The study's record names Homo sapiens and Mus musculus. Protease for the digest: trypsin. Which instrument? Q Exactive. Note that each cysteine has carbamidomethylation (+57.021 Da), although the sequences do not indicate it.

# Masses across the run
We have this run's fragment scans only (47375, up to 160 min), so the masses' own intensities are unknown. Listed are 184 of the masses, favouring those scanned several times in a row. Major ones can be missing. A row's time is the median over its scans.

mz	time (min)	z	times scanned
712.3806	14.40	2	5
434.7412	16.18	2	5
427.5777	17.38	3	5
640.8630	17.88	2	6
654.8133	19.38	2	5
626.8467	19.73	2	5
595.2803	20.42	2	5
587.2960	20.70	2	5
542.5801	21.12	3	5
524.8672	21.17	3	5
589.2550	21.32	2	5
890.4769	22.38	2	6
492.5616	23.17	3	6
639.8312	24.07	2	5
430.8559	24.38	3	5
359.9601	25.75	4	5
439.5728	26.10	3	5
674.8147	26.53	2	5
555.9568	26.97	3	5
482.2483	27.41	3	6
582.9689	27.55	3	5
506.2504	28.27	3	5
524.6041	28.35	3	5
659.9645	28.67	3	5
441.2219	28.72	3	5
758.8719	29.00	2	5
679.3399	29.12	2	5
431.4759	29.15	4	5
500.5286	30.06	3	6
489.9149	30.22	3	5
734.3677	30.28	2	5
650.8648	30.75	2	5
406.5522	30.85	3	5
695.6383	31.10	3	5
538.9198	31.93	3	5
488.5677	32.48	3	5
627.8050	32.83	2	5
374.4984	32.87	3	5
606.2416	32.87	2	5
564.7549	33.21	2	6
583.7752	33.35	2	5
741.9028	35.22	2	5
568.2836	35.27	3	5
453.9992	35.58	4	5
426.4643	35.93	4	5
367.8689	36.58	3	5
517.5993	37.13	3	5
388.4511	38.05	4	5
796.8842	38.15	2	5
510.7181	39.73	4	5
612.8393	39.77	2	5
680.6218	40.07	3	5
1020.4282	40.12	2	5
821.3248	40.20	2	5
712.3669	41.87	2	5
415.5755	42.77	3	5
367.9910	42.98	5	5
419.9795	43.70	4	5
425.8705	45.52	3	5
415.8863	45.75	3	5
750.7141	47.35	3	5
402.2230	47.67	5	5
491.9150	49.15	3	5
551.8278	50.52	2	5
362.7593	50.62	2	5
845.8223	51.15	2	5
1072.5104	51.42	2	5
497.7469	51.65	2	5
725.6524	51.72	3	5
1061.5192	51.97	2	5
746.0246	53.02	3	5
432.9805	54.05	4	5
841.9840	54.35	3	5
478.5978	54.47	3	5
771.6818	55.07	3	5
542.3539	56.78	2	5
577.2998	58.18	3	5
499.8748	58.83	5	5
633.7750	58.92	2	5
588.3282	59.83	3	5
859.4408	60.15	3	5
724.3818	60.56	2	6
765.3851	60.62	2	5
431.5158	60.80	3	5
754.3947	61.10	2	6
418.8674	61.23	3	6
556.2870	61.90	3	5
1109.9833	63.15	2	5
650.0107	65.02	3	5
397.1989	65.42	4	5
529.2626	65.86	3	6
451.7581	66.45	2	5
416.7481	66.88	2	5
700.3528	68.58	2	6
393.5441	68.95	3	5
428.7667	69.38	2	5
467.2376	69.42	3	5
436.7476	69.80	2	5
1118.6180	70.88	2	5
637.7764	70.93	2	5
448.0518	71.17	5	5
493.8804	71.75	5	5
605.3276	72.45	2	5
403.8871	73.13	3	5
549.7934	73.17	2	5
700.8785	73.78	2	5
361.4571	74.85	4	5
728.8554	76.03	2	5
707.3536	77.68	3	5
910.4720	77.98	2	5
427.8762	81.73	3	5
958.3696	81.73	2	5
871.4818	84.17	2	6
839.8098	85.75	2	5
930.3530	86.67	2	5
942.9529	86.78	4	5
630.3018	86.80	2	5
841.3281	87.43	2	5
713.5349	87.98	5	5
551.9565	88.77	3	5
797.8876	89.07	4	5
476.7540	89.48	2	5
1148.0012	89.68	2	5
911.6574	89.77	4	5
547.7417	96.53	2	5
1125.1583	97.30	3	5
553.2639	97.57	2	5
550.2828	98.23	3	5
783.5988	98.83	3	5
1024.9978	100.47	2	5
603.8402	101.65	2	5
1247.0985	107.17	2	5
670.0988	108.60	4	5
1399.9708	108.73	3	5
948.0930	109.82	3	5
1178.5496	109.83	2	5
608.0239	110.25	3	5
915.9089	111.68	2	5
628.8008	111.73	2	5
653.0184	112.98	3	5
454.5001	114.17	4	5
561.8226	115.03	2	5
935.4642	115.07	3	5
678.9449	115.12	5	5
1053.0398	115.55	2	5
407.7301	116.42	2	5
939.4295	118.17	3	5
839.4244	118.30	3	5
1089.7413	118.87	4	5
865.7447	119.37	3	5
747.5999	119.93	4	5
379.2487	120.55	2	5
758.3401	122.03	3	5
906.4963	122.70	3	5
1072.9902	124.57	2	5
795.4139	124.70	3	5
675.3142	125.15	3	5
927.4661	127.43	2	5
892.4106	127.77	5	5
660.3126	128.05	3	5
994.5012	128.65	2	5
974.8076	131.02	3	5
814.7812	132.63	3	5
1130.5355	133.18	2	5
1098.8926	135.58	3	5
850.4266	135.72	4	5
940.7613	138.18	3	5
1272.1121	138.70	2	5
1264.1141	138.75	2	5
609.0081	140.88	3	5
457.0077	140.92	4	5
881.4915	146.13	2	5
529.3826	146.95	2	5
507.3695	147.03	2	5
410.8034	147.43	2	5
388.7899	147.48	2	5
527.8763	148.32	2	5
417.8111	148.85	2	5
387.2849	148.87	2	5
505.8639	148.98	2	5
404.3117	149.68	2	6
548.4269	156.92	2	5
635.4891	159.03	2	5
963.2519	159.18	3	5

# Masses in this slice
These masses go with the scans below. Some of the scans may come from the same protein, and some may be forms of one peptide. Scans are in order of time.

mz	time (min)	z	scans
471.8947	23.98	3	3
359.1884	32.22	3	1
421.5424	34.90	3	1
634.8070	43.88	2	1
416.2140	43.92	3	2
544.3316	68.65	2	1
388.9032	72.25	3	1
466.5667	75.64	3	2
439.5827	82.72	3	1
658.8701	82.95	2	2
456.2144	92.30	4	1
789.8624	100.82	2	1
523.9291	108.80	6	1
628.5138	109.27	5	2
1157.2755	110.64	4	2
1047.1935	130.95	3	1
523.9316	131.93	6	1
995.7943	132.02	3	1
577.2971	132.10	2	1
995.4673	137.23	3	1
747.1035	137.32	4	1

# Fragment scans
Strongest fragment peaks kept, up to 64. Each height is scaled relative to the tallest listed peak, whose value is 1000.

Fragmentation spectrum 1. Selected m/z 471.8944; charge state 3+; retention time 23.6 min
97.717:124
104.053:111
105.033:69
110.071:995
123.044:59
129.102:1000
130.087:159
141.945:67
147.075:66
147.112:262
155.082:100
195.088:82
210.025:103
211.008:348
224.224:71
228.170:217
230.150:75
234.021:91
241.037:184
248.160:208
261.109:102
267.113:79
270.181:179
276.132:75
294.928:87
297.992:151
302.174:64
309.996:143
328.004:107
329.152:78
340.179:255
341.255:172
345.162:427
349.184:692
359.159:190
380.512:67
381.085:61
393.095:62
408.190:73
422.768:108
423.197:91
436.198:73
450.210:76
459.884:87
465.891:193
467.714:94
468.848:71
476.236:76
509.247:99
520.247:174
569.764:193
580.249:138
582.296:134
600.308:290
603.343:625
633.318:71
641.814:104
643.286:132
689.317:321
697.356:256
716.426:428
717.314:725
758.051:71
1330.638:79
Putative IDs: {"MYREHPGGTHTK": 0.99}
Source protein: Corepressor interacting with RBPJ 1 (CIR1, Q86X95, Homo sapiens)
Fragment assignments:
97.717:124 unknown
104.053:111 M immonium
105.033:69 unknown
110.071:995 H immonium
123.044:59 unknown
129.102:1000 y1-H2O
130.087:159 y1-NH3
141.945:67 unknown
147.075:66 unknown
147.112:262 y1
155.082:100 internal PG
195.088:82 unknown
210.025:103 unknown
211.008:348 unknown
224.224:71 unknown
228.170:217 unknown
230.150:75 y2-H2O
234.021:91 unknown
241.037:184 unknown
248.160:208 y2
261.109:102 unknown
267.113:79 a2
270.181:179 unknown
276.132:75 unknown
294.928:87 unknown
297.992:151 unknown
302.174:64 unknown
309.996:143 unknown
328.004:107 unknown
329.152:78 unknown
340.179:255 y7-H2O++
341.255:172 unknown
345.162:427 unknown
349.184:692 y7++
359.159:190 b5++
380.512:67 unknown
381.085:61 unknown
393.095:62 unknown
408.190:73 unknown
422.768:108 unknown
423.197:91 unknown
436.198:73 b7++
450.210:76 internal PGGTH
459.884:87 unknown
465.891:193 precursor-H2O+++
467.714:94 unknown
468.848:71 unknown
476.236:76 unknown
509.247:99 unknown
520.247:174 unknown
569.764:193 unknown
580.249:138 b4
582.296:134 y6-H2O
600.308:290 y6
603.343:625 unknown
633.318:71 unknown
641.814:104 y11++
643.286:132 unknown
689.317:321 a5
697.356:256 y7
716.426:428 unknown
717.314:725 b5
758.051:71 unknown
1330.638:79 unknown

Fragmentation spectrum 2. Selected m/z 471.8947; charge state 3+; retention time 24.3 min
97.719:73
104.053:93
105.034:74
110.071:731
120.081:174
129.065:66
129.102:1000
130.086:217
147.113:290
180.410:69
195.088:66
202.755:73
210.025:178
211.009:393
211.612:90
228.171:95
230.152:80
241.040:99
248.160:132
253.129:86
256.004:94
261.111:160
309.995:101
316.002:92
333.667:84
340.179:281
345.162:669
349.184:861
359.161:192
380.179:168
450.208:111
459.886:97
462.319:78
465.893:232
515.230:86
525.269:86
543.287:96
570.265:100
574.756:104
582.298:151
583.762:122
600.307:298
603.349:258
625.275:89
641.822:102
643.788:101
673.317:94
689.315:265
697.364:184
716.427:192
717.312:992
Same precursor as scan 1. Shared peaks include that scan's b5, b5++, y1, y2, y6, y7, y7++ and y11++.
Putative IDs: {"MYREHPGGTHTK": 0.99}
Source protein: Corepressor interacting with RBPJ 1 (CIR1, Q86X95, Homo sapiens)
Fragment assignments:
97.719:73 unknown
104.053:93 M immonium
105.034:74 unknown
110.071:731 H immonium
120.081:174 unknown
129.065:66 unknown
129.102:1000 y1-H2O
130.086:217 y1-NH3
147.113:290 y1
180.410:69 unknown
195.088:66 unknown
202.755:73 unknown
210.025:178 unknown
211.009:393 unknown
211.612:90 unknown
228.171:95 unknown
230.152:80 y2-H2O
241.040:99 unknown
248.160:132 y2
253.129:86 unknown
256.004:94 unknown
261.111:160 unknown
309.995:101 unknown
316.002:92 unknown
333.667:84 unknown
340.179:281 y7-H2O++
345.162:669 unknown
349.184:861 y7++
359.161:192 b5++
380.179:168 unknown
450.208:111 internal PGGTH
459.886:97 unknown
462.319:78 unknown
465.893:232 precursor-H2O+++
515.230:86 b9++
525.269:86 y5-H2O
543.287:96 y5
570.265:100 unknown
574.756:104 b10-H2O++
582.298:151 y6-H2O
583.762:122 b10++
600.307:298 y6
603.349:258 unknown
625.275:89 b11-H2O++
641.822:102 y11++
643.788:101 unknown
673.317:94 unknown
689.315:265 a5
697.364:184 y7
716.427:192 unknown
717.312:992 b5

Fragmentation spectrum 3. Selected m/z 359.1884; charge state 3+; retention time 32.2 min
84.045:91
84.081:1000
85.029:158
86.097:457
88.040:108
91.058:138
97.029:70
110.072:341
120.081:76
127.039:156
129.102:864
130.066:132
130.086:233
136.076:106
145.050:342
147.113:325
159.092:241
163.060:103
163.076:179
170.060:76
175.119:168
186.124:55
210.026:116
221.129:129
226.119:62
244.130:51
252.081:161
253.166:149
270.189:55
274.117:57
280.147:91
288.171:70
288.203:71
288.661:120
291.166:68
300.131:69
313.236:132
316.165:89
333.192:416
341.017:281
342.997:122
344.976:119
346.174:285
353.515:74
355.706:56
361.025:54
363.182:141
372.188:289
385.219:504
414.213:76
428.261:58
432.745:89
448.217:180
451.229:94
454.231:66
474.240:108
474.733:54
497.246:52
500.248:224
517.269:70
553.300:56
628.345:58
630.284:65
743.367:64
Putative IDs: {"IRDDKDWK": 0.99}
Source protein: DNA ligase 3 (LIG3, P49916, Homo sapiens)
Fragment assignments:
84.045:91 unknown
84.081:1000 K-NH3 immonium
85.029:158 unknown
86.097:457 L/I immonium
88.040:108 D immonium
91.058:138 unknown
97.029:70 unknown
110.072:341 unknown
120.081:76 unknown
127.039:156 unknown
129.102:864 y1-H2O
130.066:132 unknown
130.086:233 y1-NH3
136.076:106 unknown
145.050:342 unknown
147.113:325 y1
159.092:241 W immonium
163.060:103 unknown
163.076:179 unknown
170.060:76 unknown
175.119:168 unknown
186.124:55 unknown
210.026:116 unknown
221.129:129 unknown
226.119:62 unknown
244.130:51 unknown
252.081:161 unknown
253.166:149 b2-NH3
270.189:55 b2
274.117:57 unknown
280.147:91 y4-NH3++
288.171:70 unknown
288.203:71 unknown
288.661:120 y4++
291.166:68 unknown
300.131:69 unknown
313.236:132 unknown
316.165:89 y2-NH3
333.192:416 y2
341.017:281 unknown
342.997:122 unknown
344.976:119 unknown
346.174:285 y5++
353.515:74 precursor-NH3+++
355.706:56 unknown
361.025:54 unknown
363.182:141 b6-H2O++
372.188:289 b6++
385.219:504 b3
414.213:76 unknown
428.261:58 unknown
432.745:89 unknown
448.217:180 y3
451.229:94 unknown
454.231:66 unknown
474.240:108 unknown
474.733:54 unknown
497.246:52 unknown
500.248:224 b4
517.269:70 unknown
553.300:56 unknown
628.345:58 b5
630.284:65 unknown
743.367:64 b6

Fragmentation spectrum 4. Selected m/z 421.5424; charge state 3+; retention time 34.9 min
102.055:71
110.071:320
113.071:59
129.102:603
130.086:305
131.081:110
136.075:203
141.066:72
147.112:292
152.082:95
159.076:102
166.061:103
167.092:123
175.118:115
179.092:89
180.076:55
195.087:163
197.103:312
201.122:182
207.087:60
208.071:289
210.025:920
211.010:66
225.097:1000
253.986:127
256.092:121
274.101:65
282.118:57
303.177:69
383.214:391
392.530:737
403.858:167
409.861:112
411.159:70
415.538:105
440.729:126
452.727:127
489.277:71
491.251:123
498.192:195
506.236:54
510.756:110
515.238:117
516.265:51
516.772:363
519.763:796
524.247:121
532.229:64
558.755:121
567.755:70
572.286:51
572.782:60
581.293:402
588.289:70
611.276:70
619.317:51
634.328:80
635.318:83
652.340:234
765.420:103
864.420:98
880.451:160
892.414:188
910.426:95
Putative IDs: {"SHGTDLYRGEK": 0.99}
Source protein: Corepressor interacting with RBPJ 1 (CIR1, Q86X95, Homo sapiens)
Fragment assignments:
102.055:71 E immonium
110.071:320 H immonium
113.071:59 unknown
129.102:603 y1-H2O
130.086:305 y1-NH3
131.081:110 internal GT-CO
136.075:203 Y immonium
141.066:72 internal GT-H2O
147.112:292 y1
152.082:95 unknown
159.076:102 internal GT
166.061:103 unknown
167.092:123 y3++
175.118:115 unknown
179.092:89 unknown
180.076:55 unknown
195.087:163 internal HG
197.103:312 a2
201.122:182 unknown
207.087:60 b2-H2O
208.071:289 unknown
210.025:920 unknown
211.010:66 unknown
225.097:1000 b2
253.986:127 unknown
256.092:121 internal GTD-H2O
274.101:65 internal GTD
282.118:57 b3
303.177:69 unknown
383.214:391 y6++
392.530:737 y10+++
403.858:167 unknown
409.861:112 unknown
411.159:70 internal HGTD
415.538:105 precursor-H2O+++
440.729:126 y7++
452.727:127 unknown
489.277:71 y4
491.251:123 y8++
498.192:195 b5
506.236:54 internal YRGE
510.756:110 y9-H2O++
515.238:117 unknown
516.265:51 unknown
516.772:363 unknown
519.763:796 y9++
524.247:121 unknown
532.229:64 unknown
558.755:121 b10++
567.755:70 unknown
572.286:51 unknown
572.782:60 unknown
581.293:402 unknown
588.289:70 y10++
611.276:70 b6
619.317:51 unknown
634.328:80 y5-H2O
635.318:83 y5-NH3
652.340:234 y5
765.420:103 y6
864.420:98 unknown
880.451:160 y7
892.414:188 unknown
910.426:95 unknown

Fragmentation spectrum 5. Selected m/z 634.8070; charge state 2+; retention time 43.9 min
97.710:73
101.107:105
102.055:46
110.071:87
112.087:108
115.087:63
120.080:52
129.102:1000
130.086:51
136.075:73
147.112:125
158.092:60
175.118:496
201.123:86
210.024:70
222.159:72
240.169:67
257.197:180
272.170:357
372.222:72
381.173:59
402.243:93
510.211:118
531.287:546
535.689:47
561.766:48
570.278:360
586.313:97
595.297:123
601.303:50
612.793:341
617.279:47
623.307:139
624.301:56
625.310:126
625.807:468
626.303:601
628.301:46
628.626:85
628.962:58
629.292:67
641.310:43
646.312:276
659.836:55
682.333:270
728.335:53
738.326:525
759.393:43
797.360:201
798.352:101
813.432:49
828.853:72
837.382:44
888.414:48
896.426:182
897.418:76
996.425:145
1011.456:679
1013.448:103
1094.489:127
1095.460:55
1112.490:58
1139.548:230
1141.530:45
Putative IDs: no reliable match

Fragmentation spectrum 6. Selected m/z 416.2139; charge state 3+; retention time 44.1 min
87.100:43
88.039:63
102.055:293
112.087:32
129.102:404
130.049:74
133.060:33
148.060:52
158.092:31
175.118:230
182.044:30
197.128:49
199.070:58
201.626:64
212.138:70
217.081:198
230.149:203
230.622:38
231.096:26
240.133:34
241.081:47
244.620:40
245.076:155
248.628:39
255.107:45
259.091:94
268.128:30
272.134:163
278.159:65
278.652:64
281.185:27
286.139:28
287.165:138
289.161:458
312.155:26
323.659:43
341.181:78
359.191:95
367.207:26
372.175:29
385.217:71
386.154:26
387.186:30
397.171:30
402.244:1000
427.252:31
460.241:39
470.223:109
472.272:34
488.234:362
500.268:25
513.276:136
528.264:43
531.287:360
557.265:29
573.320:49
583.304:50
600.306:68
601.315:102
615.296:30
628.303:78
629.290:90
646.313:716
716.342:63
Putative IDs: {"VGETTIDELNR": 0.55, "VGETTIDLENR": 0.20}
Fragment assignments under the best match:
87.100:43 unknown
88.039:63 D immonium
102.055:293 E immonium
112.087:32 R-NH3 immonium
129.102:404 a2
130.049:74 unknown
133.060:33 unknown
148.060:52 unknown
158.092:31 y1-NH3
175.118:230 y1
182.044:30 unknown
197.128:49 unknown
199.070:58 unknown
201.626:64 y3++
212.138:70 unknown
217.081:198 internal DE-CO
230.149:203 unknown
230.622:38 unknown
231.096:26 internal ET
240.133:34 unknown
241.081:47 unknown
244.620:40 unknown
245.076:155 internal DE
248.628:39 unknown
255.107:45 unknown
259.091:94 unknown
268.128:30 b3-H2O
272.134:163 y2-NH3
278.159:65 unknown
278.652:64 unknown
281.185:27 unknown
286.139:28 b3
287.165:138 unknown
289.161:458 y2
312.155:26 unknown
323.659:43 y5++
341.181:78 unknown
359.191:95 a4
367.207:26 unknown
372.175:29 unknown
385.217:71 y3-NH3
386.154:26 unknown
387.186:30 b4
397.171:30 unknown
402.244:1000 y3
427.252:31 unknown
460.241:39 a5
470.223:109 b5-H2O
472.272:34 unknown
488.234:362 b5
500.268:25 unknown
513.276:136 y4-H2O
528.264:43 unknown
531.287:360 y4
557.265:29 unknown
573.320:49 a6
583.304:50 b6-H2O
600.306:68 unknown
601.315:102 b6
615.296:30 unknown
628.303:78 y5-H2O
629.290:90 y5-NH3
646.313:716 y5
716.342:63 b7

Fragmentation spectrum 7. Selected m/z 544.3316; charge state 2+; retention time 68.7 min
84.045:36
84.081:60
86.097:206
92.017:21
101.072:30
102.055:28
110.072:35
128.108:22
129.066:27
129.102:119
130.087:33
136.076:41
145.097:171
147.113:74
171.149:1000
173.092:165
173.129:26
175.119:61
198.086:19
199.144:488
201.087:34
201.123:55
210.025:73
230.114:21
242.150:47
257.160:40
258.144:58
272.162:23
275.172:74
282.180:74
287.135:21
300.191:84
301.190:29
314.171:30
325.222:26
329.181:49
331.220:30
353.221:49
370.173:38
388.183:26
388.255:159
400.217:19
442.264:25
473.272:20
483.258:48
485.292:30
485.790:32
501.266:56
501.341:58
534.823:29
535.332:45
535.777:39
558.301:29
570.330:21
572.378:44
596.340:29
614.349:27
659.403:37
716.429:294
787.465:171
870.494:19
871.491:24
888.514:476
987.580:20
Putative IDs: unknown

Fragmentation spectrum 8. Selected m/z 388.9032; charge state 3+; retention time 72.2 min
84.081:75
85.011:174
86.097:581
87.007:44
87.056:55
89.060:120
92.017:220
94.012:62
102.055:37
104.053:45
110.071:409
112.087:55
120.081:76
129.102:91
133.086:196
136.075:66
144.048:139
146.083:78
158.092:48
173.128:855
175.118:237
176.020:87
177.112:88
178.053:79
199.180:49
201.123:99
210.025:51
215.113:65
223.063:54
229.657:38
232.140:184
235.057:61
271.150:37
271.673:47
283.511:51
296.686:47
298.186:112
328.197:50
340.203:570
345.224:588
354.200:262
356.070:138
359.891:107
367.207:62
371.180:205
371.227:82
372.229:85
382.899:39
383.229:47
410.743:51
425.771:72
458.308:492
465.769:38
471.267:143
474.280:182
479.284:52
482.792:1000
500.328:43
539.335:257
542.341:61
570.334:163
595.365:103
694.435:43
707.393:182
Putative IDs: {"SLNRVHLLGR": 0.99}
Source protein: Single-stranded DNA-binding protein, mitochondrial (SSBP1, Q04837, Homo sapiens)
Fragment assignments:
84.081:75 unknown
85.011:174 unknown
86.097:581 L/I immonium
87.007:44 unknown
87.056:55 N immonium
89.060:120 unknown
92.017:220 unknown
94.012:62 unknown
102.055:37 unknown
104.053:45 unknown
110.071:409 H immonium
112.087:55 R-NH3 immonium
120.081:76 unknown
129.102:91 unknown
133.086:196 unknown
136.075:66 unknown
144.048:139 unknown
146.083:78 unknown
158.092:48 y1-NH3
173.128:855 a2
175.118:237 y1
176.020:87 unknown
177.112:88 unknown
178.053:79 unknown
199.180:49 unknown
201.123:99 b2
210.025:51 unknown
215.113:65 y2-NH3
223.063:54 unknown
229.657:38 y4++
232.140:184 y2
235.057:61 unknown
271.150:37 internal NR
271.673:47 unknown
283.511:51 unknown
296.686:47 unknown
298.186:112 y5++
328.197:50 y3-NH3
340.203:570 unknown
345.224:588 y3
354.200:262 b6++
356.070:138 unknown
359.891:107 y9+++
367.207:62 unknown
371.180:205 unknown
371.227:82 unknown
372.229:85 unknown
382.899:39 precursor-H2O+++
383.229:47 precursor-NH3+++
410.743:51 b7++
425.771:72 y7++
458.308:492 y4
465.769:38 unknown
471.267:143 b4
474.280:182 y8-NH3++
479.284:52 unknown
482.792:1000 y8++
500.328:43 unknown
539.335:257 y9++
542.341:61 a5
570.334:163 b5
595.365:103 y5
694.435:43 y6
707.393:182 b6

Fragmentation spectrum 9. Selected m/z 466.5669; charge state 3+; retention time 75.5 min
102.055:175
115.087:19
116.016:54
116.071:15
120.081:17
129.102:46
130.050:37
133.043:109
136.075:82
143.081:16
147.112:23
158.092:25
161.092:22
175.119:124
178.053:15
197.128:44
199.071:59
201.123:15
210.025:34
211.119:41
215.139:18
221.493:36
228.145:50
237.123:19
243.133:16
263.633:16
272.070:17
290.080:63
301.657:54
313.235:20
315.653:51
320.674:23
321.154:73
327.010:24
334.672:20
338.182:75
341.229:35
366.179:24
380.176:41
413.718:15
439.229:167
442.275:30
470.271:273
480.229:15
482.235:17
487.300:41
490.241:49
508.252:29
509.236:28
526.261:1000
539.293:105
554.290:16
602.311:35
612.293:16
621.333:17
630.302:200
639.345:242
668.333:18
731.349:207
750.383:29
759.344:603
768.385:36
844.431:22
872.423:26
Putative IDs: {"ARLECEISTYR": 0.99}
Fragment assignments:
102.055:175 E immonium
115.087:19 unknown
116.016:54 unknown
116.071:15 unknown
120.081:17 unknown
129.102:46 unknown
130.050:37 unknown
133.043:109 C(cam) immonium
136.075:82 Y immonium
143.081:16 unknown
147.112:23 unknown
158.092:25 y1-NH3
161.092:22 unknown
175.119:124 y1
178.053:15 unknown
197.128:44 unknown
199.071:59 unknown
201.123:15 internal IS
210.025:34 unknown
211.119:41 b2-NH3
215.139:18 internal LE-CO
221.493:36 unknown
228.145:50 b2
237.123:19 unknown
243.133:16 internal LE
263.633:16 y4++
272.070:17 internal EC-H2O
290.080:63 internal EC
301.657:54 unknown
313.235:20 a3
315.653:51 b5++
320.674:23 unknown
321.154:73 y2-NH3
327.010:24 unknown
334.672:20 unknown
338.182:75 y2
341.229:35 b3
366.179:24 unknown
380.176:41 b6++
413.718:15 unknown
439.229:167 y3
442.275:30 a4
470.271:273 b4
480.229:15 b8++
482.235:17 unknown
487.300:41 unknown
490.241:49 unknown
508.252:29 y4-H2O
509.236:28 y4-NH3
526.261:1000 y4
539.293:105 unknown
554.290:16 unknown
602.311:35 a5
612.293:16 b10++
621.333:17 y5-H2O
630.302:200 b5
639.345:242 y5
668.333:18 unknown
731.349:207 a6
750.383:29 y6-H2O
759.344:603 b6
768.385:36 y6
844.431:22 a7
872.423:26 b7

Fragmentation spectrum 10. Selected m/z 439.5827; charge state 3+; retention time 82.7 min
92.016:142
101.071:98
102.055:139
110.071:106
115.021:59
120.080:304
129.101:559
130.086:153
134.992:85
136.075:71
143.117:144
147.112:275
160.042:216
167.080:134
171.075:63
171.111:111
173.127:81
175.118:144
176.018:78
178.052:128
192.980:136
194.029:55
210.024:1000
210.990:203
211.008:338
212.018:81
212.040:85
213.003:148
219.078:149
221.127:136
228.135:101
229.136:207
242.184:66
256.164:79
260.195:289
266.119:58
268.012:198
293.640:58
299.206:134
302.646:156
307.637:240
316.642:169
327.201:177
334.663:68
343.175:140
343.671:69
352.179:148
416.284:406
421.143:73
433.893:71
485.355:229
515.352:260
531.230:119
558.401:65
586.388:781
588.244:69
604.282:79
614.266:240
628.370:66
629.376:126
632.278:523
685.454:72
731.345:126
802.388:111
Putative IDs: {"DMRQTVAVGVIK": 0.99}
Source protein: Elongation factor 1-alpha 1 (EEF1A1, P68104, Homo sapiens) (or a close relative)
Fragment assignments:
92.016:142 unknown
101.071:98 Q immonium
102.055:139 unknown
110.071:106 unknown
115.021:59 unknown
120.080:304 unknown
129.101:559 y1-H2O
130.086:153 y1-NH3
134.992:85 unknown
136.075:71 unknown
143.117:144 unknown
147.112:275 y1
160.042:216 unknown
167.080:134 unknown
171.075:63 unknown
171.111:111 unknown
173.127:81 unknown
175.118:144 unknown
176.018:78 unknown
178.052:128 unknown
192.980:136 unknown
194.029:55 unknown
210.024:1000 unknown
210.990:203 unknown
211.008:338 unknown
212.018:81 unknown
212.040:85 unknown
213.003:148 unknown
219.078:149 a2
221.127:136 unknown
228.135:101 unknown
229.136:207 unknown
242.184:66 y2-H2O
256.164:79 internal VGV
260.195:289 y2
266.119:58 b4++
268.012:198 unknown
293.640:58 unknown
299.206:134 unknown
302.646:156 unknown
307.637:240 b5-H2O++
316.642:169 b5++
327.201:177 internal VAVG
334.663:68 unknown
343.175:140 unknown
343.671:69 unknown
352.179:148 unknown
416.284:406 y4
421.143:73 unknown
433.893:71 unknown
485.355:229 unknown
515.352:260 y5
531.230:119 b4
558.401:65 unknown
586.388:781 y6
588.244:69 unknown
604.282:79 a5
614.266:240 b5-H2O
628.370:66 unknown
629.376:126 unknown
632.278:523 b5
685.454:72 y7
731.345:126 b6
802.388:111 b7

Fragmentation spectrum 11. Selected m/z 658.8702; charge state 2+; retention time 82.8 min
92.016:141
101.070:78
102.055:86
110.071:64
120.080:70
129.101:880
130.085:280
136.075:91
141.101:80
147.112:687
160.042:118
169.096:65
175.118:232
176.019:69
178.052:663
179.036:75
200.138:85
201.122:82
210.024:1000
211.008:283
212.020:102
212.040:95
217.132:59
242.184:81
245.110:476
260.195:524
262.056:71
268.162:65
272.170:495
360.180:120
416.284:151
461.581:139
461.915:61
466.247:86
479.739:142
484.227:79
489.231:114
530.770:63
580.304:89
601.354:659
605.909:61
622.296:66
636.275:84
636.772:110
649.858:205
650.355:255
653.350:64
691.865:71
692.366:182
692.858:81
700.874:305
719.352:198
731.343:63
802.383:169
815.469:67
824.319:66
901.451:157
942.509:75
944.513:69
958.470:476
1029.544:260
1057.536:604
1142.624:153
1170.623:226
Same neutral mass as scan 10, in a different charge state and at about the same time. The peaks in common include that scan's b6, b7, y1, y2 and y4.
Putative IDs: {"DMRQTVAVGVIK": 0.99}
Source protein: Elongation factor 1-alpha 1 (EEF1A1, P68104, Homo sapiens) (or a close relative)
Fragment assignments:
92.016:141 unknown
101.070:78 Q immonium
102.055:86 unknown
110.071:64 unknown
120.080:70 unknown
129.101:880 y1-H2O
130.085:280 y1-NH3
136.075:91 unknown
141.101:80 unknown
147.112:687 y1
160.042:118 unknown
169.096:65 unknown
175.118:232 unknown
176.019:69 unknown
178.052:663 unknown
179.036:75 unknown
200.138:85 unknown
201.122:82 unknown
210.024:1000 unknown
211.008:283 unknown
212.020:102 unknown
212.040:95 unknown
217.132:59 unknown
242.184:81 y2-H2O
245.110:476 unknown
260.195:524 y2
262.056:71 unknown
268.162:65 unknown
272.170:495 unknown
360.180:120 unknown
416.284:151 y4
461.581:139 unknown
461.915:61 unknown
466.247:86 unknown
479.739:142 b9++
484.227:79 unknown
489.231:114 unknown
530.770:63 unknown
580.304:89 unknown
601.354:659 y11++
605.909:61 unknown
622.296:66 unknown
636.275:84 unknown
636.772:110 unknown
649.858:205 precursor-H2O++
650.355:255 precursor-NH3++
653.350:64 unknown
691.865:71 unknown
692.366:182 unknown
692.858:81 unknown
700.874:305 unknown
719.352:198 unknown
731.343:63 b6
802.383:169 b7
815.469:67 unknown
824.319:66 unknown
901.451:157 b8
942.509:75 unknown
944.513:69 unknown
958.470:476 b9
1029.544:260 a10
1057.536:604 b10
1142.624:153 a11
1170.623:226 b11

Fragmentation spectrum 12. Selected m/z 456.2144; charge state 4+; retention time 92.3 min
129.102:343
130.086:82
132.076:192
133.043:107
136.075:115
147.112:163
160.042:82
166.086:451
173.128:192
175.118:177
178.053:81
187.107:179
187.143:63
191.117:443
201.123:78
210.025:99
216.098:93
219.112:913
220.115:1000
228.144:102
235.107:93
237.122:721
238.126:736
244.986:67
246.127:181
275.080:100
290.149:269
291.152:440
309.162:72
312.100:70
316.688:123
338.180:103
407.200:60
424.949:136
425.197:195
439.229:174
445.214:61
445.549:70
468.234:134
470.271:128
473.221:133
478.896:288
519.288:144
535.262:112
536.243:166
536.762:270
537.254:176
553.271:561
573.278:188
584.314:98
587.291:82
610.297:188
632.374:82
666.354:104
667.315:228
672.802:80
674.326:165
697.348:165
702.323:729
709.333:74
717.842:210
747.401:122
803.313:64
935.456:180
Putative IDs: {"NCLTNFHGMDLTRDK": 0.99}
Source protein: Small ribosomal subunit protein eS1 (RPS3A, P61247, Homo sapiens)
Fragment assignments:
129.102:343 y1-H2O
130.086:82 y1-NH3
132.076:192 unknown
133.043:107 C(cam) immonium
136.075:115 unknown
147.112:163 y1
160.042:82 unknown
166.086:451 unknown
173.128:192 unknown
175.118:177 unknown
178.053:81 unknown
187.107:179 unknown
187.143:63 unknown
191.117:443 unknown
201.123:78 unknown
210.025:99 unknown
216.098:93 unknown
219.112:913 unknown
220.115:1000 unknown
228.144:102 unknown
235.107:93 unknown
237.122:721 unknown
238.126:736 unknown
244.986:67 unknown
246.127:181 unknown
275.080:100 b2
290.149:269 unknown
291.152:440 unknown
309.162:72 unknown
312.100:70 unknown
316.688:123 y5++
338.180:103 unknown
407.200:60 y10+++
424.949:136 unknown
425.197:195 unknown
439.229:174 unknown
445.214:61 y11+++
445.549:70 y11+++ 13C
468.234:134 y8++
470.271:128 unknown
473.221:133 unknown
478.896:288 y12+++
519.288:144 y4
535.262:112 unknown
536.243:166 unknown
536.762:270 y9++
537.254:176 unknown
553.271:561 unknown
573.278:188 unknown
584.314:98 unknown
587.291:82 unknown
610.297:188 y10++
632.374:82 y5
666.354:104 unknown
667.315:228 y11++
672.802:80 unknown
674.326:165 unknown
697.348:165 unknown
702.323:729 unknown
709.333:74 y12-NH3++
717.842:210 y12++
747.401:122 y6
803.313:64 unknown
935.456:180 y8

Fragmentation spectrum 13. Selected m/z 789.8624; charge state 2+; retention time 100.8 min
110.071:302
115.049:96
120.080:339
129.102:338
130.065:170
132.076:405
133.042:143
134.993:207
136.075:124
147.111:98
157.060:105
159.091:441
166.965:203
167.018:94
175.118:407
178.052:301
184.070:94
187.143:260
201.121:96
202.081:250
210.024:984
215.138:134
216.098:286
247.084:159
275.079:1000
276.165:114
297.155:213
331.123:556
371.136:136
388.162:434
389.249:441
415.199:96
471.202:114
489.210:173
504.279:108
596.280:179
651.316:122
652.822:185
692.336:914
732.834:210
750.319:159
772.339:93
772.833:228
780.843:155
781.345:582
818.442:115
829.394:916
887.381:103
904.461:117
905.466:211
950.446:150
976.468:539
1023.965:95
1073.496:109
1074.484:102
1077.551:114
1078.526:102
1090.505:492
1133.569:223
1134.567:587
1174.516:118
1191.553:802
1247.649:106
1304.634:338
Against scan 12, the neutral mass is about 243.12 Da lighter. Recurring here: that scan's b2. Shifted by that mass, divided by the ion's charge: that scan's y4 to 276.165 (y2 here), y5 to 389.249 (y3 here), y6 to 504.279 (y4 here), y8 to 692.336 (y6 here), y9++ to 415.199 (y7++ here).
Putative IDs: {"NCLTNFHGMDLTR": 0.99}
Source protein: Small ribosomal subunit protein eS1 (RPS3A, P61247, Homo sapiens)
Fragment assignments:
110.071:302 H immonium
115.049:96 unknown
120.080:339 F immonium
129.102:338 unknown
130.065:170 unknown
132.076:405 unknown
133.042:143 C(cam) immonium
134.993:207 unknown
136.075:124 unknown
147.111:98 unknown
157.060:105 unknown
159.091:441 unknown
166.965:203 unknown
167.018:94 unknown
175.118:407 y1
178.052:301 unknown
184.070:94 unknown
187.143:260 internal LT-CO
201.121:96 unknown
202.081:250 unknown
210.024:984 unknown
215.138:134 internal LT
216.098:286 internal TN
247.084:159 a2
275.079:1000 b2
276.165:114 y2
297.155:213 unknown
331.123:556 unknown
371.136:136 b3-NH3
388.162:434 b3
389.249:441 y3
415.199:96 y7++
471.202:114 b4-H2O
489.210:173 b4
504.279:108 y4
596.280:179 y10++
651.316:122 unknown
652.822:185 y11++
692.336:914 y6
732.834:210 y12++
750.319:159 b6
772.339:93 unknown
772.833:228 unknown
780.843:155 precursor-H2O++
781.345:582 precursor-NH3++
818.442:115 unknown
829.394:916 y7
887.381:103 b7
904.461:117 unknown
905.466:211 unknown
950.446:150 unknown
976.468:539 y8
1023.965:95 unknown
1073.496:109 unknown
1074.484:102 unknown
1077.551:114 unknown
1078.526:102 unknown
1090.505:492 y9
1133.569:223 unknown
1134.567:587 unknown
1174.516:118 y10-NH3
1191.553:802 y10
1247.649:106 unknown
1304.634:338 y11

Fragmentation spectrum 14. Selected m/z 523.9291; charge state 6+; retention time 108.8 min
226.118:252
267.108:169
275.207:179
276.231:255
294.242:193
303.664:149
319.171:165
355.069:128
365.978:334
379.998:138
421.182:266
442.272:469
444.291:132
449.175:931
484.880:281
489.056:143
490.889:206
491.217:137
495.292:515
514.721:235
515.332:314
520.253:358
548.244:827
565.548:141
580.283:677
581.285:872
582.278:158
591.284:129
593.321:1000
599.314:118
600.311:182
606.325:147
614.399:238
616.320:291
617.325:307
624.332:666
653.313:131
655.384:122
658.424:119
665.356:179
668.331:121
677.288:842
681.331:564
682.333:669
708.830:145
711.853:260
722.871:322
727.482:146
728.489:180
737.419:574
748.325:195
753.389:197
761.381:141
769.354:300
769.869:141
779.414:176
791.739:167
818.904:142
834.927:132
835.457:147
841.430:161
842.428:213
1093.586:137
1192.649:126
Putative IDs: {"EAEHVEADSGRLASELDHVQEVLEGYKK": 0.90}
Fragment assignments:
226.118:252 unknown
267.108:169 unknown
275.207:179 y2
276.231:255 unknown
294.242:193 unknown
303.664:149 y5-H2O++
319.171:165 unknown
355.069:128 unknown
365.978:334 unknown
379.998:138 unknown
421.182:266 unknown
442.272:469 unknown
444.291:132 unknown
449.175:931 b4-H2O
484.880:281 unknown
489.056:143 unknown
490.889:206 unknown
491.217:137 unknown
495.292:515 y4
514.721:235 unknown
515.332:314 unknown
520.253:358 unknown
548.244:827 b5-H2O
565.548:141 unknown
580.283:677 unknown
581.285:872 unknown
582.278:158 unknown
591.284:129 unknown
593.321:1000 unknown
599.314:118 unknown
600.311:182 unknown
606.325:147 y5-H2O
614.399:238 unknown
616.320:291 unknown
617.325:307 unknown
624.332:666 y5
653.313:131 unknown
655.384:122 unknown
658.424:119 unknown
665.356:179 y11++
668.331:121 unknown
677.288:842 b6-H2O
681.331:564 unknown
682.333:669 unknown
708.830:145 unknown
711.853:260 unknown
722.871:322 y12++
727.482:146 unknown
728.489:180 unknown
737.419:574 y6
748.325:195 b7-H2O
753.389:197 y20+++
761.381:141 unknown
769.354:300 unknown
769.869:141 unknown
779.414:176 y13++
791.739:167 y21+++
818.904:142 unknown
834.927:132 y14-H2O++
835.457:147 unknown
841.430:161 unknown
842.428:213 unknown
1093.586:137 y9
1192.649:126 y10

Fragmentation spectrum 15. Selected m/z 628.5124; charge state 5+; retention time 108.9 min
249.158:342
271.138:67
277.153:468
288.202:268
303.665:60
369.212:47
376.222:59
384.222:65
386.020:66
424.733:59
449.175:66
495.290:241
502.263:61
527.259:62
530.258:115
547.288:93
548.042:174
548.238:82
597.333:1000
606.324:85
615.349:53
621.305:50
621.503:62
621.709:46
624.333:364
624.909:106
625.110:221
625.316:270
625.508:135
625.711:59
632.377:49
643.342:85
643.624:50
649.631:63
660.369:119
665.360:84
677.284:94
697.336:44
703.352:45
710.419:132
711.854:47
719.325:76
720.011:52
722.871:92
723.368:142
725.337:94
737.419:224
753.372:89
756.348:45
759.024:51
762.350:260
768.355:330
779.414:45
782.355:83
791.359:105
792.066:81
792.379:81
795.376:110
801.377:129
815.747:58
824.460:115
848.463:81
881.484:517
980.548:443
The same neutral mass as scan 14, in a different charge state and at about the same time. The peaks in common include scan 14's y4, y5, y6, y11++, y12++ and y13++.
Putative IDs: {"EAEHVEADSGRLASELDHVQEVLEGYKK": 0.90}
Fragment assignments:
249.158:342 unknown
271.138:67 unknown
277.153:468 unknown
288.202:268 unknown
303.665:60 y5-H2O++
369.212:47 y6++
376.222:59 unknown
384.222:65 unknown
386.020:66 unknown
424.733:59 unknown
449.175:66 b4-H2O
495.290:241 y4
502.263:61 unknown
527.259:62 unknown
530.258:115 unknown
547.288:93 unknown
548.042:174 unknown
548.238:82 b5-H2O
597.333:1000 unknown
606.324:85 y5-H2O
615.349:53 unknown
621.305:50 unknown
621.503:62 unknown
621.709:46 unknown
624.333:364 y5
624.909:106 precursor-H2O^5
625.110:221 precursor-NH3^5
625.316:270 precursor-NH3^5 13C
625.508:135 unknown
625.711:59 unknown
632.377:49 unknown
643.342:85 unknown
643.624:50 unknown
649.631:63 b18+++
660.369:119 unknown
665.360:84 y11++
677.284:94 b6-H2O
697.336:44 unknown
703.352:45 unknown
710.419:132 unknown
711.854:47 unknown
719.325:76 unknown
720.011:52 unknown
722.871:92 y12++
723.368:142 y12++ 13C
725.337:94 b20+++
737.419:224 y6
753.372:89 unknown
756.348:45 unknown
759.024:51 unknown
762.350:260 unknown
768.355:330 b21+++
779.414:45 y13++
782.355:83 b15-H2O++
791.359:105 b15++
792.066:81 unknown
792.379:81 unknown
795.376:110 unknown
801.377:129 b22+++
815.747:58 unknown
824.460:115 unknown
848.463:81 unknown
881.484:517 unknown
980.548:443 unknown

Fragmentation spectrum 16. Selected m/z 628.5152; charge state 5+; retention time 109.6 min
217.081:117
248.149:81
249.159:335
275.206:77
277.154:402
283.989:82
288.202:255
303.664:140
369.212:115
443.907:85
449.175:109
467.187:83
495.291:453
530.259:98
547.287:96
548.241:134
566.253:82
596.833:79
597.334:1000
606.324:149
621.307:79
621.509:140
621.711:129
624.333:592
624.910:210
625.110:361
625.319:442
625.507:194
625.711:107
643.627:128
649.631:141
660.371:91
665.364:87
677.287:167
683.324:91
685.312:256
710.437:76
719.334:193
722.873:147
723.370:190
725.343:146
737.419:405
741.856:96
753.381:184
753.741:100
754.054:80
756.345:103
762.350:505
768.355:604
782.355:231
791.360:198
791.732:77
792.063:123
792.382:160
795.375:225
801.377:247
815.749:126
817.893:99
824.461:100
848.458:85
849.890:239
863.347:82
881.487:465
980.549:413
The same neutral mass as scan 14, at another charge. Shared peaks include scan 14's y2, y4, y5, y6, y11++, y12++ and y21+++.
Putative IDs: {"EAEHVEADSGRLASELDHVQEVLEGYKK": 0.99}
Fragment assignments:
217.081:117 internal SE
248.149:81 y4++
249.159:335 unknown
275.206:77 y2
277.154:402 unknown
283.989:82 unknown
288.202:255 unknown
303.664:140 y5-H2O++
369.212:115 y6++
443.907:85 y11+++
449.175:109 b4-H2O
467.187:83 b4
495.291:453 y4
530.259:98 unknown
547.287:96 unknown
548.241:134 b5-H2O
566.253:82 b5
596.833:79 y10++
597.334:1000 unknown
606.324:149 y5-H2O
621.307:79 unknown
621.509:140 unknown
621.711:129 unknown
624.333:592 y5
624.910:210 precursor-H2O^5
625.110:361 precursor-NH3^5
625.319:442 unknown
625.507:194 unknown
625.711:107 unknown
643.627:128 unknown
649.631:141 b18+++
660.371:91 unknown
665.364:87 y11++
677.287:167 b6-H2O
683.324:91 b13++
685.312:256 unknown
710.437:76 unknown
719.334:193 unknown
722.873:147 y12++
723.370:190 y12++ 13C
725.343:146 b20+++
737.419:405 y6
741.856:96 unknown
753.381:184 unknown
753.741:100 unknown
754.054:80 unknown
756.345:103 unknown
762.350:505 unknown
768.355:604 b21+++
782.355:231 b15-H2O++
791.360:198 b15++
791.732:77 y21+++
792.063:123 y21+++ 13C
792.382:160 unknown
795.375:225 unknown
801.377:247 b22+++
815.749:126 unknown
817.893:99 unknown
824.461:100 unknown
848.458:85 unknown
849.890:239 unknown
863.347:82 b8-H2O
881.487:465 unknown
980.549:413 unknown

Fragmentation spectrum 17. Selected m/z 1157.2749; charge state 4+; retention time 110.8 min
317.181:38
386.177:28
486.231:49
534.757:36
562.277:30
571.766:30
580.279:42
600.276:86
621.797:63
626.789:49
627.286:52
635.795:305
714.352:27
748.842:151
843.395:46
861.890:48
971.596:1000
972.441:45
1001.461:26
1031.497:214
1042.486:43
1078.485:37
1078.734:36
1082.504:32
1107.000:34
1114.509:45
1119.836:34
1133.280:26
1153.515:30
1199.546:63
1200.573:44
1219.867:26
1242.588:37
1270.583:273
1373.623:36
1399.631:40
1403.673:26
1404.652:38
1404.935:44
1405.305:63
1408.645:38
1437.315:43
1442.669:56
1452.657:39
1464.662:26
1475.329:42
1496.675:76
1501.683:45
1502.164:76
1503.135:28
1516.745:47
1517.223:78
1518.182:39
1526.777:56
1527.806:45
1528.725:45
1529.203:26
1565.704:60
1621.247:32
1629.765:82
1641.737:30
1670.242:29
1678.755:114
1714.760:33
Putative IDs: no confident match

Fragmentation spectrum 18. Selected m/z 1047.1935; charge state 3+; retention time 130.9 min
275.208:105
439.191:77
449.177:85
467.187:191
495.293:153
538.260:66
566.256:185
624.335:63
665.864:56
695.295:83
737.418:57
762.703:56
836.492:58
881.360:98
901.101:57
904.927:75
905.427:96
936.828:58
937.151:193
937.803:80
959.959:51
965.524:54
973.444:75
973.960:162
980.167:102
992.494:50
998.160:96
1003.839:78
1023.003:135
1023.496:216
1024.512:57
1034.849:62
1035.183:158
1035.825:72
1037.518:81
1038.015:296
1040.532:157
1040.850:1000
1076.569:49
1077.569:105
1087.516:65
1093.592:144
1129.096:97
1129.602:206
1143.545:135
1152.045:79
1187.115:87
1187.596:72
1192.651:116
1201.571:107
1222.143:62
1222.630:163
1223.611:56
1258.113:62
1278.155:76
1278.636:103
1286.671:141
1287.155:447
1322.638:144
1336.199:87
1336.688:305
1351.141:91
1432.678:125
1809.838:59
Putative IDs: {"EAEHVEADSGRLASELDHVQEVLEGYKK with an M+1 precursor": 0.90}
Fragment assignments:
275.208:105 y2
439.191:77 unknown
449.177:85 b4-H2O
467.187:191 b4
495.293:153 y4
538.260:66 unknown
566.256:185 b5
624.335:63 y5
665.864:56 unknown
695.295:83 b6
737.418:57 y6
762.703:56 unknown
836.492:58 y7
881.360:98 b8
901.101:57 unknown
904.927:75 unknown
905.427:96 b17++
936.828:58 unknown
937.151:193 y25+++
937.803:80 unknown
959.959:51 unknown
965.524:54 y8
973.444:75 unknown
973.960:162 b18++
980.167:102 y26+++
992.494:50 unknown
998.160:96 unknown
1003.839:78 y27+++
1023.003:135 unknown
1023.496:216 b19++
1024.512:57 unknown
1034.849:62 unknown
1035.183:158 unknown
1035.825:72 unknown
1037.518:81 unknown
1038.015:296 unknown
1040.532:157 unknown
1040.850:1000 precursor-H2O+++
1076.569:49 y9-NH3
1077.569:105 y19-NH3++
1087.516:65 b20++
1093.592:144 y9
1129.096:97 unknown
1129.602:206 y20++
1143.545:135 b21-NH3++
1152.045:79 b21++
1187.115:87 y21++
1187.596:72 unknown
1192.651:116 y10
1201.571:107 b22++
1222.143:62 unknown
1222.630:163 y22++
1223.611:56 unknown
1258.113:62 b23++
1278.155:76 y23-H2O++
1278.636:103 y23-NH3++
1286.671:141 unknown
1287.155:447 y23++
1322.638:144 b24++
1336.199:87 unknown
1336.688:305 y24++
1351.141:91 b25++
1432.678:125 b26++
1809.838:59 b17

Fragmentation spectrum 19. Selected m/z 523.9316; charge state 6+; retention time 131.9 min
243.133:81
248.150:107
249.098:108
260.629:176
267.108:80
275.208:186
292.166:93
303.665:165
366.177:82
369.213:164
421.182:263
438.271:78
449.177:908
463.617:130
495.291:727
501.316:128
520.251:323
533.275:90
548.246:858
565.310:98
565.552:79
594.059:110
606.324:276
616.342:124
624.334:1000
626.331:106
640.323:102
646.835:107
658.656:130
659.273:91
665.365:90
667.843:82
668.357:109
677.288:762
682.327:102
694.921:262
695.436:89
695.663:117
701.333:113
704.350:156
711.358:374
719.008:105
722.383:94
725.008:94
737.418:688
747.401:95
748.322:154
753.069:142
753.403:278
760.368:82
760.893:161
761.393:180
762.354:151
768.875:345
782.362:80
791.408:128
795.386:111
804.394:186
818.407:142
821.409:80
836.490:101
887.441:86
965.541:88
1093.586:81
Same neutral mass as scan 16, in a different charge state, but 22 min later. Shared peaks include scan 16's y2, y4, y4++, y5, y6, y6++ and y11++.
Putative IDs: {"EAEHVEADSGRLASELDHVQEVLEGYKK": 0.90}
Fragment assignments:
243.133:81 internal EL
248.150:107 y4++
249.098:108 internal EH-H2O
260.629:176 unknown
267.108:80 internal EH
275.208:186 y2
292.166:93 internal YK
303.665:165 y5-H2O++
366.177:82 internal EHV
369.213:164 y6++
421.182:263 unknown
438.271:78 y3
449.177:908 b4-H2O
463.617:130 unknown
495.291:727 y4
501.316:128 unknown
520.251:323 unknown
533.275:90 unknown
548.246:858 b5-H2O
565.310:98 unknown
565.552:79 unknown
594.059:110 unknown
606.324:276 y5-H2O
616.342:124 unknown
624.334:1000 y5
626.331:106 unknown
640.323:102 unknown
646.835:107 unknown
658.656:130 unknown
659.273:91 unknown
665.365:90 y11++
667.843:82 unknown
668.357:109 unknown
677.288:762 b6-H2O
682.327:102 unknown
694.921:262 unknown
695.436:89 unknown
695.663:117 unknown
701.333:113 unknown
704.350:156 unknown
711.358:374 unknown
719.008:105 unknown
722.383:94 unknown
725.008:94 unknown
737.418:688 y6
747.401:95 unknown
748.322:154 b7-H2O
753.069:142 unknown
753.403:278 y20+++
760.368:82 unknown
760.893:161 unknown
761.393:180 unknown
762.354:151 unknown
768.875:345 unknown
782.362:80 b15-H2O++
791.408:128 unknown
795.386:111 unknown
804.394:186 unknown
818.407:142 unknown
821.409:80 unknown
836.490:101 y7
887.441:86 unknown
965.541:88 unknown
1093.586:81 y9

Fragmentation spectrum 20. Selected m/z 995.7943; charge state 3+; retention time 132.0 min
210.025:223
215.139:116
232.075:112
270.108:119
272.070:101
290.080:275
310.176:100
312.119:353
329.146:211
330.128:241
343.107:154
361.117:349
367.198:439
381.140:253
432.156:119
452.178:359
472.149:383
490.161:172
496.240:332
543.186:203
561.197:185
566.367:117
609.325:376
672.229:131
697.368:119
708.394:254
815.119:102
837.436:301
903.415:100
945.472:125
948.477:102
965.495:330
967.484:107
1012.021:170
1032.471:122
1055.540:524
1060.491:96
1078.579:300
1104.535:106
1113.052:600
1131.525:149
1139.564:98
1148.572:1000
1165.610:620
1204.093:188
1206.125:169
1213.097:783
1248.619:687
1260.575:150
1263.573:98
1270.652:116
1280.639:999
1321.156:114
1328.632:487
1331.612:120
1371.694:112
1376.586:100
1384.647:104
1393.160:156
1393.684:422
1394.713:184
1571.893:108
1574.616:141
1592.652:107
Putative IDs: {"EAECAEADSGRLSSELN[Deamidated]SLQEVLEGYK": 0.99}
Fragment assignments:
210.025:223 unknown
215.139:116 unknown
232.075:112 internal CA
270.108:119 unknown
272.070:101 internal EC-H2O
290.080:275 internal EC
310.176:100 y2
312.119:353 b3-H2O
329.146:211 unknown
330.128:241 b3
343.107:154 internal AEC-H2O
361.117:349 internal AEC
367.198:439 y3
381.140:253 unknown
432.156:119 internal AECA
452.178:359 unknown
472.149:383 b4-H2O
490.161:172 b4
496.240:332 y4
543.186:203 b5-H2O
561.197:185 b5
566.367:117 unknown
609.325:376 y5
672.229:131 b6-H2O
697.368:119 y12++
708.394:254 y6
815.119:102 unknown
837.436:301 y7
903.415:100 unknown
945.472:125 unknown
948.477:102 y8-NH3
965.495:330 y8
967.484:107 unknown
1012.021:170 y18++
1032.471:122 unknown
1055.540:524 y19++
1060.491:96 unknown
1078.579:300 y9
1104.535:106 y20-NH3++
1113.052:600 y20++
1131.525:149 unknown
1139.564:98 y21-H2O++
1148.572:1000 y21++
1165.610:620 y10
1204.093:188 y22-H2O++
1206.125:169 unknown
1213.097:783 y22++
1248.619:687 y23++
1260.575:150 unknown
1263.573:98 unknown
1270.652:116 unknown
1280.639:999 y11
1321.156:114 unknown
1328.632:487 y24++
1331.612:120 unknown
1371.694:112 unknown
1376.586:100 b13
1384.647:104 unknown
1393.160:156 y25++
1393.684:422 unknown
1394.713:184 unknown
1571.893:108 unknown
1574.616:141 unknown
1592.652:107 b15

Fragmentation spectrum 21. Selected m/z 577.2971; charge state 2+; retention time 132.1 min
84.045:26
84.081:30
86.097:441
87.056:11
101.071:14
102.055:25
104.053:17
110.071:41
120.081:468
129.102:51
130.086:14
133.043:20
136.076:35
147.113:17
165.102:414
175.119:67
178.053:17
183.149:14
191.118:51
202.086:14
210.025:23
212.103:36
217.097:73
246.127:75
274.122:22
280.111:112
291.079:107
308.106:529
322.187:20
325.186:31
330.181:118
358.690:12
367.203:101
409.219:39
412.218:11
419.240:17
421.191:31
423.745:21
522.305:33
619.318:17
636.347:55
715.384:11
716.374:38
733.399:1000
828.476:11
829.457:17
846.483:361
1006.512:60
Putative IDs: {"FCLPNLSFR": 0.99}
Fragment assignments:
84.045:26 unknown
84.081:30 unknown
86.097:441 L/I immonium
87.056:11 N immonium
101.071:14 unknown
102.055:25 unknown
104.053:17 unknown
110.071:41 unknown
120.081:468 F immonium
129.102:51 unknown
130.086:14 unknown
133.043:20 C(cam) immonium
136.076:35 unknown
147.113:17 unknown
165.102:414 unknown
175.119:67 y1
178.053:17 unknown
183.149:14 unknown
191.118:51 unknown
202.086:14 unknown
210.025:23 unknown
212.103:36 internal PN
217.097:73 unknown
246.127:75 internal CL-CO
274.122:22 internal CL
280.111:112 a2
291.079:107 unknown
308.106:529 b2
322.187:20 y2
325.186:31 internal LPN
330.181:118 unknown
358.690:12 y6-NH3++
367.203:101 y6++
409.219:39 y3
412.218:11 internal PNLS
419.240:17 unknown
421.191:31 b3
423.745:21 y7++
522.305:33 y4
619.318:17 y5-NH3
636.347:55 y5
715.384:11 y6-H2O
716.374:38 y6-NH3
733.399:1000 y6
828.476:11 y7-H2O
829.457:17 y7-NH3
846.483:361 y7
1006.512:60 y8

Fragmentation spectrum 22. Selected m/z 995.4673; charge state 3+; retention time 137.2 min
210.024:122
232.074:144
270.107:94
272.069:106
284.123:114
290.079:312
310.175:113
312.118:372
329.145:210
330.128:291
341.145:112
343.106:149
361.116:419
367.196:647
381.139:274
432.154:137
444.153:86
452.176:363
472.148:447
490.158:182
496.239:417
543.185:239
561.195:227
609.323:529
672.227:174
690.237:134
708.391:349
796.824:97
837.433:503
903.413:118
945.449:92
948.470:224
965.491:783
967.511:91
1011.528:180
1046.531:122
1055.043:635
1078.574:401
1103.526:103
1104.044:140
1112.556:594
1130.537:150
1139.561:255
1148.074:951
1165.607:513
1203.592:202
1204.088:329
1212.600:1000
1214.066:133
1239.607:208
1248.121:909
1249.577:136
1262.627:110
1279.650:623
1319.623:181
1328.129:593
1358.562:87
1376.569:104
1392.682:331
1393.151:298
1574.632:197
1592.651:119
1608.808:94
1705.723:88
Compared with scan 20, this peptide measures about 0.98 Da lighter. Shared peaks include scan 20's y3, y4, y5, y6, y7, y8, y9 and y10. Shifted by that mass, divided by the ion's charge: that scan's y11 to 1279.650, y18++ to 1011.528, y19++ to 1055.043, y20++ to 1112.556, y21++ to 1148.074.
Putative IDs: {"EAECAEADSGRLSSELNSLQEVLEGYK": 0.99}
Fragment assignments:
210.024:122 unknown
232.074:144 internal CA
270.107:94 unknown
272.069:106 internal EC-H2O
284.123:114 unknown
290.079:312 internal EC
310.175:113 y2
312.118:372 b3-H2O
329.145:210 unknown
330.128:291 b3
341.145:112 unknown
343.106:149 internal AEC-H2O
361.116:419 internal AEC
367.196:647 y3
381.139:274 unknown
432.154:137 internal AECA
444.153:86 unknown
452.176:363 unknown
472.148:447 b4-H2O
490.158:182 b4
496.239:417 y4
543.185:239 b5-H2O
561.195:227 b5
609.323:529 y5
672.227:174 b6-H2O
690.237:134 b6
708.391:349 y6
796.824:97 b15++
837.433:503 y7
903.413:118 unknown
945.449:92 unknown
948.470:224 y8-NH3
965.491:783 y8
967.511:91 unknown
1011.528:180 y18++
1046.531:122 y19-NH3++
1055.043:635 y19++
1078.574:401 y9
1103.526:103 unknown
1104.044:140 y20-NH3++
1112.556:594 y20++
1130.537:150 unknown
1139.561:255 y21-NH3++
1148.074:951 y21++
1165.607:513 y10
1203.592:202 y22-H2O++
1204.088:329 y22-NH3++
1212.600:1000 y22++
1214.066:133 unknown
1239.607:208 y23-NH3++
1248.121:909 y23++
1249.577:136 unknown
1262.627:110 y11-NH3
1279.650:623 y11
1319.623:181 y24-NH3++
1328.129:593 y24++
1358.562:87 b13-H2O
1376.569:104 b13
1392.682:331 unknown
1393.151:298 unknown
1574.632:197 b15-H2O
1592.651:119 b15
1608.808:94 y14
1705.723:88 b16

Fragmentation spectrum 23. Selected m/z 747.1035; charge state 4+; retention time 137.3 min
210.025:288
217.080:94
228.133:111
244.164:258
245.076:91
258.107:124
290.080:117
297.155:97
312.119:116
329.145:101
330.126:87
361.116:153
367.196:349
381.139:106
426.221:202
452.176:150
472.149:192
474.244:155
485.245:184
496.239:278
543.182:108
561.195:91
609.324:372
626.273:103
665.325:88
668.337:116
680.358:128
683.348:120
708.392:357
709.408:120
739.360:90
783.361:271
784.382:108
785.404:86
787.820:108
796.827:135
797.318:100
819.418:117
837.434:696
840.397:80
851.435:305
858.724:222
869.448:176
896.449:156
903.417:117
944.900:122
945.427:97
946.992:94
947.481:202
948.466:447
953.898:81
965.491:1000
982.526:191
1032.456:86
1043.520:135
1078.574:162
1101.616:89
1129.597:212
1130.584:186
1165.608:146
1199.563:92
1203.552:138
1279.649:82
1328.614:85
Putative IDs: {"EAECAEADSGRLSSELNSLQEVLEGYK with an M+1 precursor": 0.90}
Fragment assignments:
210.025:288 unknown
217.080:94 internal SE
228.133:111 internal LN
244.164:258 unknown
245.076:91 unknown
258.107:124 internal QE
290.080:117 internal EC
297.155:97 unknown
312.119:116 b3-H2O
329.145:101 unknown
330.126:87 b3
361.116:153 internal AEC
367.196:349 y3
381.139:106 unknown
426.221:202 unknown
452.176:150 unknown
472.149:192 b4-H2O
474.244:155 y8-H2O++
485.245:184 unknown
496.239:278 y4
543.182:108 b5-H2O
561.195:91 b5
609.324:372 y5
626.273:103 unknown
665.325:88 unknown
668.337:116 unknown
680.358:128 unknown
683.348:120 unknown
708.392:357 y6
709.408:120 unknown
739.360:90 unknown
783.361:271 unknown
784.382:108 unknown
785.404:86 unknown
787.820:108 b15-H2O++
796.827:135 b15++
797.318:100 unknown
819.418:117 y7-H2O
837.434:696 y7
840.397:80 unknown
851.435:305 unknown
858.724:222 unknown
869.448:176 unknown
896.449:156 y16-NH3++
903.417:117 unknown
944.900:122 b18-H2O++
945.427:97 unknown
946.992:94 unknown
947.481:202 y8-H2O
948.466:447 y8-NH3
953.898:81 b18++
965.491:1000 y8
982.526:191 unknown
1032.456:86 unknown
1043.520:135 unknown
1078.574:162 y9
1101.616:89 unknown
1129.597:212 unknown
1130.584:186 unknown
1165.608:146 y10
1199.563:92 unknown
1203.552:138 unknown
1279.649:82 y11
1328.614:85 unknown

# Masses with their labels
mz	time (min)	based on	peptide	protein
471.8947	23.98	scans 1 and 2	MYREHPGGTHTK	CIR1
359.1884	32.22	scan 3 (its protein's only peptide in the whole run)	IRDDKDWK	LIG3 (rests on one peptide)
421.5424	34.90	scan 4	SHGTDLYRGEK	CIR1
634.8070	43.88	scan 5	unknown	-
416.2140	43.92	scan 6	VGETTIDELNR (uncertain)	-
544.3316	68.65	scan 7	unknown	-
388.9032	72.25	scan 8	SLNRVHLLGR	SSBP1
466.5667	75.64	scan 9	ARLECEISTYR	-
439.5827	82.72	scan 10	DMRQTVAVGVIK	EEF1A1 (or a close relative)
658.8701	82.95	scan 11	DMRQTVAVGVIK	EEF1A1 (or a close relative)
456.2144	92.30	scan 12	NCLTNFHGMDLTRDK	RPS3A
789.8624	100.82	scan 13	NCLTNFHGMDLTR	RPS3A
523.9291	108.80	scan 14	EAEHVEADSGRLASELDHVQEVLEGYKK	-
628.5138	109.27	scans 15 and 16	EAEHVEADSGRLASELDHVQEVLEGYKK	-
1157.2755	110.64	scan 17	unknown	-
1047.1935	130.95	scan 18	EAEHVEADSGRLASELDHVQEVLEGYKK with an M+1 precursor	-
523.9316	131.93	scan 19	EAEHVEADSGRLASELDHVQEVLEGYKK	-
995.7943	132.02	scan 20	EAECAEADSGRLSSELN[Deamidated]SLQEVLEGYK	-
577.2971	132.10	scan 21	FCLPNLSFR	-
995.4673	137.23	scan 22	EAECAEADSGRLSSELNSLQEVLEGYK	-
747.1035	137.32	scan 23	EAECAEADSGRLSSELNSLQEVLEGYK with an M+1 precursor	-

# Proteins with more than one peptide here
- Scans 1, 2 and 4: 2 peptides of Corepressor interacting with RBPJ 1 (CIR1, Q86X95, Homo sapiens). These scans cover residues 423-445 of its 450 residues.
- Scans 12 and 13: 2 peptides of Small ribosomal subunit protein eS1 (RPS3A, P61247, Homo sapiens). These scans cover residues 95-109 of its 264 residues.